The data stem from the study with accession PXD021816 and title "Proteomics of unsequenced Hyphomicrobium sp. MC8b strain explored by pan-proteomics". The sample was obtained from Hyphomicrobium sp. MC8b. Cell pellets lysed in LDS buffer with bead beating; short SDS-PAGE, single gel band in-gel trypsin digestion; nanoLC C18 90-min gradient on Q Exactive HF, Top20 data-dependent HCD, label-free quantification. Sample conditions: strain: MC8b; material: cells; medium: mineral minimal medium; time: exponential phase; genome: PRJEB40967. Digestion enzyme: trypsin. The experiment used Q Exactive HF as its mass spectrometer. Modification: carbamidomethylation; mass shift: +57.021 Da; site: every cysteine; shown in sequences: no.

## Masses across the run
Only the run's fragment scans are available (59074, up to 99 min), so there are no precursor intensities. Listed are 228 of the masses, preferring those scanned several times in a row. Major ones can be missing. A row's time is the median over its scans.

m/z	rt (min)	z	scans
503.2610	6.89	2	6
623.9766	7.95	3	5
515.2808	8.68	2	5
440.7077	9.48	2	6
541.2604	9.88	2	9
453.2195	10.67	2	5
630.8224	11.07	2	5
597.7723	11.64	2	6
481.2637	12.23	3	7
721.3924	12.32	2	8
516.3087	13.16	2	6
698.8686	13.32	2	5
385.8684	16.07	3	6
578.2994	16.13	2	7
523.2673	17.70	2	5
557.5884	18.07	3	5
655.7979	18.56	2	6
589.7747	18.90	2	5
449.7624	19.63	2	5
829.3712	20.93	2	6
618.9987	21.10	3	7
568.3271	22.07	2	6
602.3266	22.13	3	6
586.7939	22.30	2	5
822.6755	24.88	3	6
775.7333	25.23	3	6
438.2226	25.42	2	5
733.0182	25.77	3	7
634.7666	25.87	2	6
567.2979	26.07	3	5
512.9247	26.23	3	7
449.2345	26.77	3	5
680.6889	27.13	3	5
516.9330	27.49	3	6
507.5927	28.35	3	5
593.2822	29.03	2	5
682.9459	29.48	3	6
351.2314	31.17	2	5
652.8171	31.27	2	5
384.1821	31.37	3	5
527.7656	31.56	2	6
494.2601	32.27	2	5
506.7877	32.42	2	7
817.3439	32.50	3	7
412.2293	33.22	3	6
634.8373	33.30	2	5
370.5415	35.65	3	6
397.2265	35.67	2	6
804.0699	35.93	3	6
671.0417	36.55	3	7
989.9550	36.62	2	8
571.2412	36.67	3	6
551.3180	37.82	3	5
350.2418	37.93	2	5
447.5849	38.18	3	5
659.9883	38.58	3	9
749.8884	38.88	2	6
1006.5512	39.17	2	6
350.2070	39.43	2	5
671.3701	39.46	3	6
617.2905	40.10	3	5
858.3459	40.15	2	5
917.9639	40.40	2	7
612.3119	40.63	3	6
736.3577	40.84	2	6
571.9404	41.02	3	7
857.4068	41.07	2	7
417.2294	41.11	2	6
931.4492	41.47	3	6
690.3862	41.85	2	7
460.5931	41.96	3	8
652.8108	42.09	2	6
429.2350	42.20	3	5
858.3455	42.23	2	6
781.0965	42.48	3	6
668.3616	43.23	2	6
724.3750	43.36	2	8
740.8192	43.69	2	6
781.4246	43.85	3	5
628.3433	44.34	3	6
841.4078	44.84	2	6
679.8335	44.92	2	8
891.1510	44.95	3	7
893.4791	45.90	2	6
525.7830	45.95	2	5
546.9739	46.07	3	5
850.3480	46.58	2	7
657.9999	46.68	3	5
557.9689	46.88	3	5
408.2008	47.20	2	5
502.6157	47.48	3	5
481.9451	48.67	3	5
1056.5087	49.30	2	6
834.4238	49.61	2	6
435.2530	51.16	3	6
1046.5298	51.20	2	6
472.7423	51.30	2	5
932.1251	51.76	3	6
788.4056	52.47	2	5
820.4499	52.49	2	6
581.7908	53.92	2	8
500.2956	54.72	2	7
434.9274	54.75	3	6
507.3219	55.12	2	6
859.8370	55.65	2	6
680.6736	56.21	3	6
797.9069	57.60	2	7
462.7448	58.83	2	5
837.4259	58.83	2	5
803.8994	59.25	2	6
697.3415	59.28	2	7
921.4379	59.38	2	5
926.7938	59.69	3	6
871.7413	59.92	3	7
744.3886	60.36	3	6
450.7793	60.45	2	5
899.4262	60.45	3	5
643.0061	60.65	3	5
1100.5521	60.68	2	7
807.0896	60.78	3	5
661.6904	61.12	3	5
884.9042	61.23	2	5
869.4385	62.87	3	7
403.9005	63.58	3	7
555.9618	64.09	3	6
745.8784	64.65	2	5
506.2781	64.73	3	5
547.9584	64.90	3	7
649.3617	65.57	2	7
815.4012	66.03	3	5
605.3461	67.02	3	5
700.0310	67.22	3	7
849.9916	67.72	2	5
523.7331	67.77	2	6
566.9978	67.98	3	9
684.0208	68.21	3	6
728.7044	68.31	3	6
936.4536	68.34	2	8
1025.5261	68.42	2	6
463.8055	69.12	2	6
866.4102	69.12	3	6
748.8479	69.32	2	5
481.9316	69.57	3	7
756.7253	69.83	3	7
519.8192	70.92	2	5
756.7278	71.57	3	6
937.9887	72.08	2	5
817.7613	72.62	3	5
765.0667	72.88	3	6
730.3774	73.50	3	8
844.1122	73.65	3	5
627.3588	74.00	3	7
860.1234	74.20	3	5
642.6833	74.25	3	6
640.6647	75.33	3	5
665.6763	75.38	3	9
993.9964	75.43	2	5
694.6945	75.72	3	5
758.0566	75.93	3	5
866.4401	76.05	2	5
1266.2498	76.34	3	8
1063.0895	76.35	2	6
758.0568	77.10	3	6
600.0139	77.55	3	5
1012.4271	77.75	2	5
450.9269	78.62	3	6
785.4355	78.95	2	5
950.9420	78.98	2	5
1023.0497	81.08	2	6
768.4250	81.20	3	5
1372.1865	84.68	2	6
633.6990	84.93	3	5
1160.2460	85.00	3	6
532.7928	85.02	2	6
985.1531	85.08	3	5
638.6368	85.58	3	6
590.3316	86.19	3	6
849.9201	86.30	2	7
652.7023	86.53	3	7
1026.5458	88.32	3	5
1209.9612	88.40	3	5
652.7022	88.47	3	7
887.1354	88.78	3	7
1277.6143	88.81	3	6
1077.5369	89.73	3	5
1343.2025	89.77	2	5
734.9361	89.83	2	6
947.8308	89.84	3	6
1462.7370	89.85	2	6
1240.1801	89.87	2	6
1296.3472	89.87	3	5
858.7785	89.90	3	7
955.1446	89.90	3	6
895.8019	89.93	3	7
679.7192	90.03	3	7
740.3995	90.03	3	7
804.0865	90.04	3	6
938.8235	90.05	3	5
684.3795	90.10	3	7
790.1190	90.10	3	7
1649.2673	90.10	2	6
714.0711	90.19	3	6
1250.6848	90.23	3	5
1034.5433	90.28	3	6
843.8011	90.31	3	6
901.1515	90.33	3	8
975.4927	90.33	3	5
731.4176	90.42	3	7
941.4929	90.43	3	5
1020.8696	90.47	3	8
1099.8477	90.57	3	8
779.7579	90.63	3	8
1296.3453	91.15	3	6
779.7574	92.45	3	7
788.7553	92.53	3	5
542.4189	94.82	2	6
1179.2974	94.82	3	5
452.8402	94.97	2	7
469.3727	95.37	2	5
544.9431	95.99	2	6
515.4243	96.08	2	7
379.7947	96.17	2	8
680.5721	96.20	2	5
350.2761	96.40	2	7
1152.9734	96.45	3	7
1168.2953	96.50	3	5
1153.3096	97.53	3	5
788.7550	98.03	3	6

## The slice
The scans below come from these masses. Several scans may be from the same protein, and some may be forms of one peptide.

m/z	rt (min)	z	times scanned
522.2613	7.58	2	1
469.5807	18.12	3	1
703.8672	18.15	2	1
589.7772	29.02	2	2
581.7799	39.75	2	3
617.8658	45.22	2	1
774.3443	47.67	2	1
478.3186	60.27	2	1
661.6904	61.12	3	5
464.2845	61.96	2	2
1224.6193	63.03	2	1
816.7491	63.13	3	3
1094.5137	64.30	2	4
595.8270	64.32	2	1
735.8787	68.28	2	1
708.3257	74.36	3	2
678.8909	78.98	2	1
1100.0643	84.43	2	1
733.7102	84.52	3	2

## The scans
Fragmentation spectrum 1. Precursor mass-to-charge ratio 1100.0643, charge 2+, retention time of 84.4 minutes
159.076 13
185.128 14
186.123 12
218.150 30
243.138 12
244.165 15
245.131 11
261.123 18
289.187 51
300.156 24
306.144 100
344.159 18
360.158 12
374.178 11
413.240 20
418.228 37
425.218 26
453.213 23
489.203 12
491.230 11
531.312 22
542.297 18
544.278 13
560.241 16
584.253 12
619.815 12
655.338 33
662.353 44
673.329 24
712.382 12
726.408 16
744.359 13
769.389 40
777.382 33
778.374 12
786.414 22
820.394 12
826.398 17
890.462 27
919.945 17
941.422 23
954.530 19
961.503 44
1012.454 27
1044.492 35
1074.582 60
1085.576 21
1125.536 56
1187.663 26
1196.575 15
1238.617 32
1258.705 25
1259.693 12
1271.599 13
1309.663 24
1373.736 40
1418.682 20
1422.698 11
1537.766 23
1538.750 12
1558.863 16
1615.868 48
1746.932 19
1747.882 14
Ranked matches:
* TGFFMGGKDAILALDMIEAAK - 0.99
Explained peaks: 218.150 -> y_2 | 289.187 -> y_3 | 418.228 -> y_4 | 531.312 -> y_5 | 662.353 -> y_6 | 777.382 -> y_7 | 890.462 -> y_8 | 961.503 -> y_9 | 1074.582 -> y_10 | 1187.663 -> y_11 | 1258.705 -> y_12 | 1373.736 -> y_13 | 1558.863 -> y_15 | 1615.868 -> y_16 | 1746.932 -> y_17 | 159.076 -> b_2 | 306.144 -> b_3 | 453.213 -> b_4 | 584.253 -> b_5 | 826.398 -> b_8 | 941.422 -> b_9 | 1012.454 -> b_10 | 1125.536 -> b_11 | 1238.617 -> b_12 | 619.815 -> b_12++ | 1309.663 -> b_13 | 655.338 -> b_13++ | 1537.766 -> b_15 | 769.389 -> b_15++ | 425.218 -> a_4 | 185.128 -> int(AI) | 186.123 -> int(GK) | 245.131 -> int(MI) | 300.156 -> int(DAI) | 360.158 -> int(LDM) | 413.240 -> int(DAIL) | 489.203 -> int(DMIE)

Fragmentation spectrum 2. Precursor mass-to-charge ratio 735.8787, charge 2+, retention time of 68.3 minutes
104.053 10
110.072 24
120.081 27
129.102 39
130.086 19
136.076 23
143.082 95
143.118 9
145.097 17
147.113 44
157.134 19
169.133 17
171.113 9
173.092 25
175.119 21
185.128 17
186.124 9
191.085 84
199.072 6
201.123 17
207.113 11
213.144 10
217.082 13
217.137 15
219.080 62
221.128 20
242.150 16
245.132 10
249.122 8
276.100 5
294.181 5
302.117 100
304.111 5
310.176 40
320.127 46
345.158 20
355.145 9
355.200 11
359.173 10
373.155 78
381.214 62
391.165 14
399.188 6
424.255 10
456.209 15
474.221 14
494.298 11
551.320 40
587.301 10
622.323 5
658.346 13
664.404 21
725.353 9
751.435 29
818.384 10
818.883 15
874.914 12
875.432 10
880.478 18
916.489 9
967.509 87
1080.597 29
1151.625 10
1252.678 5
Ranked matches:
* SMTAISESLGIAYK - 0.99
Explained peaks: 147.113 -> y_1 | 310.176 -> y_2 | 381.214 -> y_3 | 494.298 -> y_4 | 551.320 -> y_5 | 664.404 -> y_6 | 751.435 -> y_7 | 880.478 -> y_8 | 967.509 -> y_9 | 1080.597 -> y_10 | 1151.625 -> y_11 | 1252.678 -> y_12 | 219.080 -> b_2 | 320.127 -> b_3 | 391.165 -> b_4 | 129.102 -> y_1-H2O | 130.086 -> y_1-NH3 | 302.117 -> b_3-H2O | 373.155 -> b_4-H2O | 191.085 -> a_2 | 143.118 -> int(LG-CO) | 145.097 -> int(TA-CO) | 157.134 -> int(AI-CO) | 171.113 -> int(LG) | 173.092 -> int(TA) | 185.128 -> int(AI) | 199.072 -> int(SE-H2O) | 201.123 -> int(IS) | 217.082 -> int(SE) | 242.150 -> int(GIA) | 104.053 -> immonium M | 136.076 -> immonium Y

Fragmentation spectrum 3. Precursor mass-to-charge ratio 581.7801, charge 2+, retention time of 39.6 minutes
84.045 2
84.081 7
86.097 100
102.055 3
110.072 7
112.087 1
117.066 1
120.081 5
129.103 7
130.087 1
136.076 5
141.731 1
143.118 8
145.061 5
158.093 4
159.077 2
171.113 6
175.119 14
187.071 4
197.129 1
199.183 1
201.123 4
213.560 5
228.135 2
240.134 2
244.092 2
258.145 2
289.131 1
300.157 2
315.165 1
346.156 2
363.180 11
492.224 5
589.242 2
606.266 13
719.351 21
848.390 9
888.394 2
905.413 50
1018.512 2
Ranked matches:
* SGIGELNEGMR - 0.99
Explained peaks: 175.119 -> y_1 | 363.180 -> y_3 | 492.224 -> y_4 | 606.266 -> y_5 | 719.351 -> y_6 | 848.390 -> y_7 | 905.413 -> y_8 | 145.061 -> b_2 | 258.145 -> b_3 | 315.165 -> b_4 | 158.093 -> y_1-NH3 | 289.131 -> y_2-NH3 | 346.156 -> y_3-NH3 | 589.242 -> y_5-NH3 | 888.394 -> y_8-NH3 | 240.134 -> b_3-H2O | 117.066 -> a_2 | 143.118 -> int(GI-CO) | 159.077 -> int(GE-CO) | 171.113 -> int(GI) | 187.071 -> int(GE) | 228.135 -> int(LN) | 244.092 -> int(NE) | 300.157 -> int(IGE) | 84.045 -> immonium E-H2O | 86.097 -> immonium L/I | 102.055 -> immonium E | 112.087 -> immonium R-NH3

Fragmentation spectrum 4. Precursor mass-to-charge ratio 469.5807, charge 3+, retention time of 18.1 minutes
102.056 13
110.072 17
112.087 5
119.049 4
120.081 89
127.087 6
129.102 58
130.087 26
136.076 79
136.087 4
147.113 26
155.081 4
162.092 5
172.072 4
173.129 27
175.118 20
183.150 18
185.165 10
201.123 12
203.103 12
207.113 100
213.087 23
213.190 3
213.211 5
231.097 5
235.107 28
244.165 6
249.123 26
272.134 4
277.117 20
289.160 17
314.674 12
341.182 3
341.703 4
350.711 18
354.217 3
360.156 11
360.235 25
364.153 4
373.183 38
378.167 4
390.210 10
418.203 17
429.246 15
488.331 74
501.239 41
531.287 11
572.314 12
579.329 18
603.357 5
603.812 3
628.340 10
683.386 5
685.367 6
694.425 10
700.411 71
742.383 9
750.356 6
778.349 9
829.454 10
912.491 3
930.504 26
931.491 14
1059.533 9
Ranked matches:
* ISFETEPDKRGK - 0.99
Explained peaks: 147.113 -> y_1 | 360.235 -> y_3 | 488.331 -> y_4 | 603.357 -> y_5 | 700.411 -> y_6 | 350.711 -> y_6++ | 829.454 -> y_7 | 930.504 -> y_8 | 1059.533 -> y_9 | 603.812 -> y_10++ | 201.123 -> b_2 | 129.102 -> y_1-H2O | 130.087 -> y_1-NH3 | 683.386 -> y_6-NH3 | 341.703 -> y_6-H2O++ | 912.491 -> y_8-H2O | 173.129 -> a_2 | 341.182 -> int(PDK) | 360.156 -> int(FET-H2O) | 364.153 -> int(SFE) | 378.167 -> int(FET) | 102.056 -> immonium E | 112.087 -> immonium R-NH3 | 120.081 -> immonium F

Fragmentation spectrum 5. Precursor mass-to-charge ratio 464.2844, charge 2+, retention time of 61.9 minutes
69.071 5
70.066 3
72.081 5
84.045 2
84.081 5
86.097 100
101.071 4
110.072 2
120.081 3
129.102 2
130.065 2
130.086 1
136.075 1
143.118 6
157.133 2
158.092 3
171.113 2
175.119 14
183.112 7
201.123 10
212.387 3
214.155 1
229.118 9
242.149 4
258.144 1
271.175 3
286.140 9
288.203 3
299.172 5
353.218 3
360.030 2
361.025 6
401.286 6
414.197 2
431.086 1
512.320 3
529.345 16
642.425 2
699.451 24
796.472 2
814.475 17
Ranked matches:
* IDGIQLLR - 0.99
Explained peaks: 175.119 -> y_1 | 288.203 -> y_2 | 401.286 -> y_3 | 529.345 -> y_4 | 642.425 -> y_5 | 699.451 -> y_6 | 814.475 -> y_7 | 229.118 -> b_2 | 286.140 -> b_3 | 158.092 -> y_1-NH3 | 271.175 -> y_2-NH3 | 512.320 -> y_4-NH3 | 796.472 -> y_7-H2O | 201.123 -> a_2 | 258.144 -> a_3 | 143.118 -> int(GI-CO) | 171.113 -> int(GI) | 214.155 -> int(IQ-CO) | 242.149 -> int(IQ) | 299.172 -> int(GIQ) | 414.197 -> int(DGIQ) | 84.045 -> immonium Q-NH3 | 86.097 -> immonium L/I | 101.071 -> immonium Q

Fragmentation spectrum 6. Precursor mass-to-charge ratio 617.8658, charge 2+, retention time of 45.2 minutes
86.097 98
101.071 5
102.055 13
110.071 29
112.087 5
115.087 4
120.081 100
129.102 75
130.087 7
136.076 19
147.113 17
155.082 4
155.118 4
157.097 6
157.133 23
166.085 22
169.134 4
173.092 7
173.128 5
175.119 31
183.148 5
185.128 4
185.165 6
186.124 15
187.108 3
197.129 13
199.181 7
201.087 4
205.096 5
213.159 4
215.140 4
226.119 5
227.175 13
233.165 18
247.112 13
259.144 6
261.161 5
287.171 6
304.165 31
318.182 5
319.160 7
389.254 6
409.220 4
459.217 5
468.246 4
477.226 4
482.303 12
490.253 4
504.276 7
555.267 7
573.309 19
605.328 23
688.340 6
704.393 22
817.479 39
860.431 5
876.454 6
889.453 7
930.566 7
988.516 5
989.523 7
Ranked matches:
* VGFILVTGKGDK picked at isotope +1 - 0.99
Explained peaks: 147.113 -> y_1 | 319.160 -> y_3 | 504.276 -> y_5 | 605.328 -> y_6 | 704.393 -> y_7 | 817.479 -> y_8 | 930.566 -> y_9 | 157.097 -> b_2 | 304.165 -> b_3 | 130.087 -> y_1-NH3 | 129.102 -> a_2 | 185.165 -> int(LV-CO) | 186.124 -> int(GK) | 199.181 -> int(IL-CO) | 205.096 -> int(GF) | 213.159 -> int(LV) | 227.175 -> int(IL) | 233.165 -> int(FI-CO) | 261.161 -> int(FI) | 287.171 -> int(TGK) | 318.182 -> int(GFI) | 86.097 -> immonium L/I | 120.081 -> immonium F

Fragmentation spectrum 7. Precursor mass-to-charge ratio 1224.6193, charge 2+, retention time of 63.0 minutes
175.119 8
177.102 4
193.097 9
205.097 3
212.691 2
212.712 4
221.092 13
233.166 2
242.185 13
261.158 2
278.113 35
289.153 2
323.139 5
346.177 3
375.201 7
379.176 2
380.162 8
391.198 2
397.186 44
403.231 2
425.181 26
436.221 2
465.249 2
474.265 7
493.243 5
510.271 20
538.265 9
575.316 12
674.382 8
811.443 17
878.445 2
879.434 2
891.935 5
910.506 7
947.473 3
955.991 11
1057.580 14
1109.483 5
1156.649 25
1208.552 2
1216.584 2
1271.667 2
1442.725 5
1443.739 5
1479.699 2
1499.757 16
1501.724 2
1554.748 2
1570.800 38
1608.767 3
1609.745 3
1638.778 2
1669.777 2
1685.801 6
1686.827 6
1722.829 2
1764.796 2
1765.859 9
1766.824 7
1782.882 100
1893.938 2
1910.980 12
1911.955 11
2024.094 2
Ranked matches:
* GYGFIKPDAGGNDVFVHVTAVER - 0.99
Explained peaks: 175.119 -> y_1 | 403.231 -> y_3 | 474.265 -> y_4 | 575.316 -> y_5 | 674.382 -> y_6 | 811.443 -> y_7 | 910.506 -> y_8 | 1057.580 -> y_9 | 1156.649 -> y_10 | 1271.667 -> y_11 | 1442.725 -> y_13 | 1499.757 -> y_14 | 1570.800 -> y_15 | 1685.801 -> y_16 | 1782.882 -> y_17 | 891.935 -> y_17++ | 1910.980 -> y_18 | 955.991 -> y_18++ | 221.092 -> b_2 | 278.113 -> b_3 | 425.181 -> b_4 | 538.265 -> b_5 | 878.445 -> b_8 | 1765.859 -> y_17-NH3 | 1893.938 -> y_18-NH3 | 947.473 -> y_18-NH3++ | 193.097 -> a_2 | 397.186 -> a_4 | 510.271 -> a_5 | 177.102 -> int(GF-CO) | 205.097 -> int(GF) | 233.166 -> int(FI-CO) | 242.185 -> int(IK) | 261.158 -> int(FI) | 1443.739 -> y_13 13C

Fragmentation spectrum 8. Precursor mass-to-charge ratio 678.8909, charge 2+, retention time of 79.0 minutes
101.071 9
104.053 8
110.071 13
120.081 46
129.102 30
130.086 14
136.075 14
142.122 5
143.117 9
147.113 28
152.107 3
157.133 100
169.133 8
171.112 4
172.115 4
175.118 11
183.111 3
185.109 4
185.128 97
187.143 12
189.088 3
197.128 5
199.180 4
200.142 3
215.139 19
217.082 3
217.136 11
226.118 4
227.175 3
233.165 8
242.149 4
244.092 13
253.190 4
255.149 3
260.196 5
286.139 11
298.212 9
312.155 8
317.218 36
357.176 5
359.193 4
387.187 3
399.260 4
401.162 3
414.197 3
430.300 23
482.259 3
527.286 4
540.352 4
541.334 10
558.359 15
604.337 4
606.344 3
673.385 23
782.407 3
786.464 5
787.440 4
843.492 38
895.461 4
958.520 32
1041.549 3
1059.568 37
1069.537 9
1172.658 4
Ranked matches:
* ALLTDGLDQIGLK - 0.99
Explained peaks: 147.113 -> y_1 | 260.196 -> y_2 | 317.218 -> y_3 | 430.300 -> y_4 | 558.359 -> y_5 | 673.385 -> y_6 | 786.464 -> y_7 | 843.492 -> y_8 | 958.520 -> y_9 | 1059.568 -> y_10 | 1172.658 -> y_11 | 185.128 -> b_2 | 298.212 -> b_3 | 399.260 -> b_4 | 129.102 -> y_1-H2O | 130.086 -> y_1-NH3 | 541.334 -> y_5-NH3 | 1041.549 -> y_10-H2O | 157.133 -> a_2 | 143.117 -> int(GL-CO) | 171.112 -> int(GL) | 187.143 -> int(LT-CO) | 189.088 -> int(TD-CO) | 197.128 -> int(LT-H2O) | 199.180 -> int(LL-CO) | 215.139 -> int(LT) | 217.082 -> int(TD) | 227.175 -> int(LL) | 242.149 -> int(QI) | 244.092 -> int(DQ) | 286.139 -> int(DGL) | 357.176 -> int(LDQ) | 387.187 -> int(LTDG) | 414.197 -> int(GLDQ) | 101.071 -> immonium Q

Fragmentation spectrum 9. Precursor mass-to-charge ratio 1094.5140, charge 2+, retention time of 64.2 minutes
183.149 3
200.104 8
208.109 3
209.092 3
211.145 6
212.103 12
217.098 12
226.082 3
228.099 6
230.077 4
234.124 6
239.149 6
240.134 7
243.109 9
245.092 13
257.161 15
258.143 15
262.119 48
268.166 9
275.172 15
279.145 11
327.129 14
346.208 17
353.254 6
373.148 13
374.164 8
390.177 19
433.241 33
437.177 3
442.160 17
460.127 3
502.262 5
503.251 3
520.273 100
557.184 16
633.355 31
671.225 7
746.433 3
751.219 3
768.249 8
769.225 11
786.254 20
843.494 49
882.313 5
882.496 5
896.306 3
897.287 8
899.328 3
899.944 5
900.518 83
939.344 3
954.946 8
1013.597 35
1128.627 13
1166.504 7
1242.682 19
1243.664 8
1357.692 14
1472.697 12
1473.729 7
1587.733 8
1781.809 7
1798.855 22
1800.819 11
Ranked matches: no reliable match

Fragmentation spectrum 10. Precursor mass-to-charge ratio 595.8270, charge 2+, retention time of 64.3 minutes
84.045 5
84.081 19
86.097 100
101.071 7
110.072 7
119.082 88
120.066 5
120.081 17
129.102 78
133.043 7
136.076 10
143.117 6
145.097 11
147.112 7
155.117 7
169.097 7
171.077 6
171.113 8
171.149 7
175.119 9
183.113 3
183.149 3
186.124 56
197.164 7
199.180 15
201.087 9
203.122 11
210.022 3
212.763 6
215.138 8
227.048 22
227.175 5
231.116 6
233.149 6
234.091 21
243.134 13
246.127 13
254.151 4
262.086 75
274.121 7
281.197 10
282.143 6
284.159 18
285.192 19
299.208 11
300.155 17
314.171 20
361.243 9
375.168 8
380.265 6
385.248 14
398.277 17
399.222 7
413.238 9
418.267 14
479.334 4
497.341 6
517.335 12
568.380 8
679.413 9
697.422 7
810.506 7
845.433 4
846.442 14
Ranked matches:
* TCIEAVVGKLT - 0.99
Explained peaks: 120.066 -> y_1 | 233.149 -> y_2 | 361.243 -> y_3 | 418.267 -> y_4 | 517.335 -> y_5 | 262.086 -> b_2 | 375.168 -> b_3 | 215.138 -> y_2-H2O | 234.091 -> a_2 | 282.143 -> int(EAV-H2O) | 285.192 -> int(VGK) | 299.208 -> int(GKL) | 300.155 -> int(EAV) | 314.171 -> int(IEA) | 398.277 -> int(VGKL) | 399.222 -> int(EAVV) | 413.238 -> int(IEAV) | 84.045 -> immonium E-H2O | 84.081 -> immonium K-NH3 | 86.097 -> immonium L/I | 133.043 -> immonium C(cam)

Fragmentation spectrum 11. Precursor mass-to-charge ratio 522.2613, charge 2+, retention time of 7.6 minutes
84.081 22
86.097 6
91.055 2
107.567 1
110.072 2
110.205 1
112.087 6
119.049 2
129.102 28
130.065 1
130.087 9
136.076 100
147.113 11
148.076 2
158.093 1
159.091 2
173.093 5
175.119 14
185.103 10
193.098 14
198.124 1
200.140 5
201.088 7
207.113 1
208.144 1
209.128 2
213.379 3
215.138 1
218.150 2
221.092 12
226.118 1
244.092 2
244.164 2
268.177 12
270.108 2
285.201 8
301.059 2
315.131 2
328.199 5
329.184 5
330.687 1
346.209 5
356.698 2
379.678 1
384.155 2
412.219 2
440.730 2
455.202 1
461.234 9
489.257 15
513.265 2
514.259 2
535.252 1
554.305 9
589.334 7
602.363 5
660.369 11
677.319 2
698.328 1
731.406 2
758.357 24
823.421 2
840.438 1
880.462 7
Ranked matches:
* YGYAKDQAK - 0.99
Explained peaks: 147.113 -> y_1 | 218.150 -> y_2 | 346.209 -> y_3 | 461.234 -> y_4 | 589.334 -> y_5 | 660.369 -> y_6 | 330.687 -> y_6++ | 412.219 -> y_7++ | 880.462 -> y_8 | 440.730 -> y_8++ | 221.092 -> b_2 | 384.155 -> b_3 | 129.102 -> y_1-H2O | 130.087 -> y_1-NH3 | 200.140 -> y_2-H2O | 328.199 -> y_3-H2O | 329.184 -> y_3-NH3 | 193.098 -> a_2 | 244.092 -> int(DQ) | 315.131 -> int(DQA) | 84.081 -> immonium K-NH3 | 136.076 -> immonium Y

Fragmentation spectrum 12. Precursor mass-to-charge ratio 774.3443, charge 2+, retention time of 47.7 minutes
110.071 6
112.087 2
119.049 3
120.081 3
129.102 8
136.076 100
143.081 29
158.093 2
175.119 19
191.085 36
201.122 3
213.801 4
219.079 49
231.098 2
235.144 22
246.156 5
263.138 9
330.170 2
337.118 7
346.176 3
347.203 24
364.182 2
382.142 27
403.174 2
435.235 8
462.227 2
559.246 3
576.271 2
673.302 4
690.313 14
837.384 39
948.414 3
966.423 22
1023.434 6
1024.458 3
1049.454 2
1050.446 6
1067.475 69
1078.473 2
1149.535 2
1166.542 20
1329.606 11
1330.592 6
Ranked matches:
* SMYVTEFNNDTAR - 0.99
Explained peaks: 175.119 -> y_1 | 246.156 -> y_2 | 347.203 -> y_3 | 462.227 -> y_4 | 576.271 -> y_5 | 690.313 -> y_6 | 837.384 -> y_7 | 966.423 -> y_8 | 1067.475 -> y_9 | 1166.542 -> y_10 | 1329.606 -> y_11 | 219.079 -> b_2 | 382.142 -> b_3 | 158.093 -> y_1-NH3 | 559.246 -> y_5-NH3 | 948.414 -> y_8-H2O | 1049.454 -> y_9-H2O | 1050.446 -> y_9-NH3 | 191.085 -> a_2 | 201.122 -> int(VT) | 231.098 -> int(TE) | 235.144 -> int(YV-CO) | 263.138 -> int(YV) | 112.087 -> immonium R-NH3 | 120.081 -> immonium F | 136.076 -> immonium Y

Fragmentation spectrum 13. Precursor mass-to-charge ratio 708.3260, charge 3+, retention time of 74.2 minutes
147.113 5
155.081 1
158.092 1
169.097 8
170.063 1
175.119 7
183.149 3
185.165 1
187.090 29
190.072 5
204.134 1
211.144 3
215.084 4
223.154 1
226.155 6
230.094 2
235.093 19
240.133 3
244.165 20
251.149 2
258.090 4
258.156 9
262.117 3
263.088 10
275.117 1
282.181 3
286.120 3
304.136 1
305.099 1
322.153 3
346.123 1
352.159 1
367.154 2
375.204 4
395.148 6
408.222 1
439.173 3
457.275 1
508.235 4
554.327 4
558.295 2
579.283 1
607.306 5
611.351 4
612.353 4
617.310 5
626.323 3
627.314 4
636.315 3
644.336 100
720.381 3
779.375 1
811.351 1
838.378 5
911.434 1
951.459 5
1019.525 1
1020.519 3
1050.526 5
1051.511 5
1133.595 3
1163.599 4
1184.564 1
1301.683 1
Ranked matches:
* MMMTAPCHLVISDFNMPK - 0.99
Explained peaks: 147.113 -> y_1 | 244.165 -> y_2 | 375.204 -> y_3 | 636.315 -> y_5 | 838.378 -> y_7 | 951.459 -> y_8 | 1050.526 -> y_9 | 1163.599 -> y_10 | 779.375 -> y_13++ | 263.088 -> b_2 | 226.155 -> y_2-H2O | 235.093 -> a_2 | 395.148 -> int(PCH) | 508.235 -> int(PCHL) | 720.381 -> int(PCHLVI)

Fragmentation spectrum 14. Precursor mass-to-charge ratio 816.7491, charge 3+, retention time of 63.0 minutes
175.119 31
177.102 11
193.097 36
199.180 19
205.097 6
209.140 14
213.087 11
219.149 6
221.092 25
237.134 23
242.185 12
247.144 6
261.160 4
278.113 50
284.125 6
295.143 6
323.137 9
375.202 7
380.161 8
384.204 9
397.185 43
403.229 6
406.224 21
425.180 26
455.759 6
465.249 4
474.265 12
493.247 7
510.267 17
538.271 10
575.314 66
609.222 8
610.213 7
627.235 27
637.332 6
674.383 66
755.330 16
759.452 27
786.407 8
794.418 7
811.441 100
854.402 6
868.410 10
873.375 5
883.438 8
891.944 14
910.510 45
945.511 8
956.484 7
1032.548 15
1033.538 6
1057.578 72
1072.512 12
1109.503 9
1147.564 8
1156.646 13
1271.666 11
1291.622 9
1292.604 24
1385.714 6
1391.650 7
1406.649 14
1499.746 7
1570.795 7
Same neutral mass as scan 7, at another charge and at about the same time. Recurring here: scan 7's y_7, y_8, y_9, y_10, y_11, y_14, y_15 and y_17++.
Ranked matches:
* GYGFIKPDAGGNDVFVHVTAVER - 0.99
Explained peaks: 175.119 -> y_1 | 403.229 -> y_3 | 474.265 -> y_4 | 575.314 -> y_5 | 674.383 -> y_6 | 811.441 -> y_7 | 406.224 -> y_7++ | 910.510 -> y_8 | 455.759 -> y_8++ | 1057.578 -> y_9 | 1156.646 -> y_10 | 1271.666 -> y_11 | 1385.714 -> y_12 | 1499.746 -> y_14 | 1570.795 -> y_15 | 891.944 -> y_17++ | 221.092 -> b_2 | 278.113 -> b_3 | 425.180 -> b_4 | 538.271 -> b_5 | 1391.650 -> b_14 | 794.418 -> y_7-NH3 | 193.097 -> a_2 | 397.185 -> a_4 | 510.267 -> a_5 | 177.102 -> int(GF-CO) | 205.097 -> int(GF) | 209.140 -> int(VH-CO) | 213.087 -> int(PD) | 219.149 -> int(VF-CO) | 237.134 -> int(VH) | 242.185 -> int(IK) | 247.144 -> int(VF) | 261.160 -> int(FI) | 284.125 -> int(PDA) | 384.204 -> int(FVH)

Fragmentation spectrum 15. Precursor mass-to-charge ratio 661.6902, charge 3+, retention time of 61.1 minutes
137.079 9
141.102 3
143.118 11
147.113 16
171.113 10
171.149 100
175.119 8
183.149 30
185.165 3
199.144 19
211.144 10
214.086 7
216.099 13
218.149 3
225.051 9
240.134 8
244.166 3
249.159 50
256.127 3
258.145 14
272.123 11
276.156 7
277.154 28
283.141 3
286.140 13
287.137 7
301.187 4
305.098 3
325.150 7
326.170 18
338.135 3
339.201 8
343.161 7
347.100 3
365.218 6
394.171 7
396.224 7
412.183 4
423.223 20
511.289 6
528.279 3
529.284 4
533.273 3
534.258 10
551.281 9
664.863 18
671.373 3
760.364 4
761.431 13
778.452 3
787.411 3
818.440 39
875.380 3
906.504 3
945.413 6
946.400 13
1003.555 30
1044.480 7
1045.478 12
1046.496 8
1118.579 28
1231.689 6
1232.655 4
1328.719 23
Ranked matches: unidentified

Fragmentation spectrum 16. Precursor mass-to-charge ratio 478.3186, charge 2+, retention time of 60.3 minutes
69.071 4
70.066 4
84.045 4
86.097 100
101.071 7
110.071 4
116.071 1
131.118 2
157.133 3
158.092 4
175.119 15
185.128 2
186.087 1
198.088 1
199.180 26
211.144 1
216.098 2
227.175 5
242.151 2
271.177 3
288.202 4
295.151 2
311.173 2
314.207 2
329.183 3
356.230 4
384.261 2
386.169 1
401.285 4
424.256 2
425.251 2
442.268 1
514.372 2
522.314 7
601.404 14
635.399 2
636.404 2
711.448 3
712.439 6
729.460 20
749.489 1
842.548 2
Ranked matches:
* TLNILLLR - 0.75
* TLQVIIIR - 0.05
* anything else - 0.20
Explained peaks (first sequence): 175.119 -> y_1 | 288.202 -> y_2 | 401.285 -> y_3 | 514.372 -> y_4 | 329.183 -> b_3 | 442.268 -> b_4 | 158.092 -> y_1-NH3 | 271.177 -> y_2-NH3 | 384.261 -> y_3-NH3 | 311.173 -> b_3-H2O | 424.256 -> b_4-H2O | 199.180 -> int(IL-CO) | 227.175 -> int(IL) | 86.097 -> immonium L/I

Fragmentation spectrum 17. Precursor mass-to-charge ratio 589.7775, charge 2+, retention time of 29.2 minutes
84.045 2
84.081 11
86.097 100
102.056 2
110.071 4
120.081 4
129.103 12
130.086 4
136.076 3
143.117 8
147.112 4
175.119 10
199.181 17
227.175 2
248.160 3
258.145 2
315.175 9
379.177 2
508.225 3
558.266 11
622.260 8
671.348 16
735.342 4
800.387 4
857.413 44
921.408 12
Relative to scan 3, the neutral mass is about 15.99 Da heavier. Shared peaks include that scan's b_3 and y_1. Shifted by that mass: that scan's y_3 to 379.177, y_4 to 508.225, y_5 to 622.260, y_6 to 735.342, y_8 to 921.408.
Ranked matches:
* SGIGELNEGM[+15.9949]R - 0.99
Explained peaks: 175.119 -> y_1 | 379.177 -> y_3 | 508.225 -> y_4 | 622.260 -> y_5 | 735.342 -> y_6 | 921.408 -> y_8 | 258.145 -> b_3 | 671.348 -> b_7 | 800.387 -> b_8 | 857.413 -> b_9 | 558.266 -> y_5-CH4SO | 84.045 -> immonium E-H2O | 86.097 -> immonium L/I | 102.056 -> immonium E

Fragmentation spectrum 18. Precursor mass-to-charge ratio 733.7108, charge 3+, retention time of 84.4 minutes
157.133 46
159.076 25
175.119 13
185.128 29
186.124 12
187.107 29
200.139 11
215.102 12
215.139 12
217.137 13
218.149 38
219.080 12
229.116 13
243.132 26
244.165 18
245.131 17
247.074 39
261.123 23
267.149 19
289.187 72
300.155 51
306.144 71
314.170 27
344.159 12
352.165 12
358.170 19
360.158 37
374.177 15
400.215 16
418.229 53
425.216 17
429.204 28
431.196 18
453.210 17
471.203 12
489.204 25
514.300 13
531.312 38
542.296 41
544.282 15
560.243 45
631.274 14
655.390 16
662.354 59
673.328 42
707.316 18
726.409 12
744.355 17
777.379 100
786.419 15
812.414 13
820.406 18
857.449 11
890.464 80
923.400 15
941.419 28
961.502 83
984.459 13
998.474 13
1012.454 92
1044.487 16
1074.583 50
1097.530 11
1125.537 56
The same neutral mass as scan 1, in a different charge state and at about the same time. The peaks in common include that scan's y_3, y_4, y_5, y_6, y_7, y_8, y_9 and y_10.
Ranked matches:
* TGFFMGGKDAILALDMIEAAK - 0.99
Explained peaks: 218.149 -> y_2 | 289.187 -> y_3 | 418.229 -> y_4 | 531.312 -> y_5 | 662.354 -> y_6 | 777.379 -> y_7 | 890.464 -> y_8 | 961.502 -> y_9 | 1074.583 -> y_10 | 159.076 -> b_2 | 306.144 -> b_3 | 453.210 -> b_4 | 941.419 -> b_9 | 1012.454 -> b_10 | 1125.537 -> b_11 | 200.139 -> y_2-H2O | 400.215 -> y_4-H2O | 923.400 -> b_9-H2O | 425.216 -> a_4 | 984.459 -> a_10 | 157.133 -> int(AI-CO) | 185.128 -> int(AI) | 186.124 -> int(GK) | 215.139 -> int(IE-CO) | 217.137 -> int(MI-CO) | 219.080 -> int(DM-CO) | 229.116 -> int(LD) | 243.132 -> int(IE) | 245.131 -> int(MI) | 247.074 -> int(DM) | 300.155 -> int(DAI) | 314.170 -> int(IEA) | 352.165 -> int(GFF) | 358.170 -> int(GGKD) | 360.158 -> int(LDM) | 374.177 -> int(MIE) | 431.196 -> int(ALDM) | 489.204 -> int(DMIE)

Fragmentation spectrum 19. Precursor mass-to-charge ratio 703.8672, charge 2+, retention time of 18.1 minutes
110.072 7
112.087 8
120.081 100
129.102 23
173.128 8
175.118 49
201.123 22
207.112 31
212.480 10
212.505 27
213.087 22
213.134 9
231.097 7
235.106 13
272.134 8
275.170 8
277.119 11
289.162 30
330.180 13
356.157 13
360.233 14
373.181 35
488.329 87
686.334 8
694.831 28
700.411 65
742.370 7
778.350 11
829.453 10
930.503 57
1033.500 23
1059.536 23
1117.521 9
The same neutral mass as scan 4, in a different charge state and at about the same time. The peaks in common include scan 4's b_2, y_3, y_4, y_6, y_7, y_8 and y_9.
Ranked matches:
* ISFETEPDKRGK - 0.99
Explained peaks: 360.233 -> y_3 | 488.329 -> y_4 | 700.411 -> y_6 | 829.453 -> y_7 | 930.503 -> y_8 | 1059.536 -> y_9 | 201.123 -> b_2 | 129.102 -> y_1-H2O | 330.180 -> b_3-H2O | 173.128 -> a_2 | 207.112 -> int(SF-CO) | 213.087 -> int(PD) | 231.097 -> int(ET) | 235.106 -> int(SF) | 277.119 -> int(FE) | 112.087 -> immonium R-NH3 | 120.081 -> immonium F

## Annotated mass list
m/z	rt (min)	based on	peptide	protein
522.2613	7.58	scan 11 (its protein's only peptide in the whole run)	YGYAKDQAK	Uncharacterized conserved protein YjbJ, UPF0337 family (A0A1I7NBX3) (rests on one peptide)
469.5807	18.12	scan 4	ISFETEPDKRGK	Cold shock protein (Beta-ribbon, CspA family) (A0A1I7NJI2)
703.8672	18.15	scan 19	ISFETEPDKRGK	Cold shock protein (Beta-ribbon, CspA family) (A0A1I7NJI2)
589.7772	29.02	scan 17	SGIGELNEGM[+15.9949]R	Cold shock protein (Beta-ribbon, CspA family) (A0A1I7NJI2)
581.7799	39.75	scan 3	SGIGELNEGMR	Cold shock protein (Beta-ribbon, CspA family) (A0A1I7NJI2)
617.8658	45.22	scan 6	VGFILVTGKGDK picked at isotope +1	Response regulator receiver protein (N0B6X4)
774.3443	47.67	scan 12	SMYVTEFNNDTAR	-
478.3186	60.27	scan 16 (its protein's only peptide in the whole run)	TLNILLLR (uncertain)	Sulfotransferase family protein (A0A1I7NFK0), if the peptide is right (rests on one peptide)
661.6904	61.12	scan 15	unassigned	-
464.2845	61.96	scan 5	IDGIQLLR	Response regulator receiver protein (N0B6X4)
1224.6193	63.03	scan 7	GYGFIKPDAGGNDVFVHVTAVER	Cold shock protein (Beta-ribbon, CspA family) (A0A1I7NJI2)
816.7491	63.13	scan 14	GYGFIKPDAGGNDVFVHVTAVER	Cold shock protein (Beta-ribbon, CspA family) (A0A1I7NJI2)
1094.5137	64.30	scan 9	unassigned	-
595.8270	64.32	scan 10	TCIEAVVGKLT	Response regulator receiver protein (N0B6X4)
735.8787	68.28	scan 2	SMTAISESLGIAYK	-
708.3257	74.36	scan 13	MMMTAPCHLVISDFNMPK	Response regulator receiver protein (N0B6X4)
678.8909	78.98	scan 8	ALLTDGLDQIGLK	Response regulator receiver protein (N0B6X4)
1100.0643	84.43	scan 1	TGFFMGGKDAILALDMIEAAK	-
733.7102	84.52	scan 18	TGFFMGGKDAILALDMIEAAK	-

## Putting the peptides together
- Scans 3, 4, 7, 14, 17 and 19: 3 peptides of Cold shock protein (Beta-ribbon, CspA family) (SAMN04488557_2406, A0A1I7NJI2, Hyphomicrobium facile). These scans cover residues 15-60 of its 71 residues.
- Scans 5, 6, 8, 10 and 13: 5 peptides of Response regulator receiver protein (HYPDE_38498, N0B6X4, Hyphomicrobium denitrificans). These scans cover residues 17-29, 43-68, 79-90 and 116-126 of its 126 residues.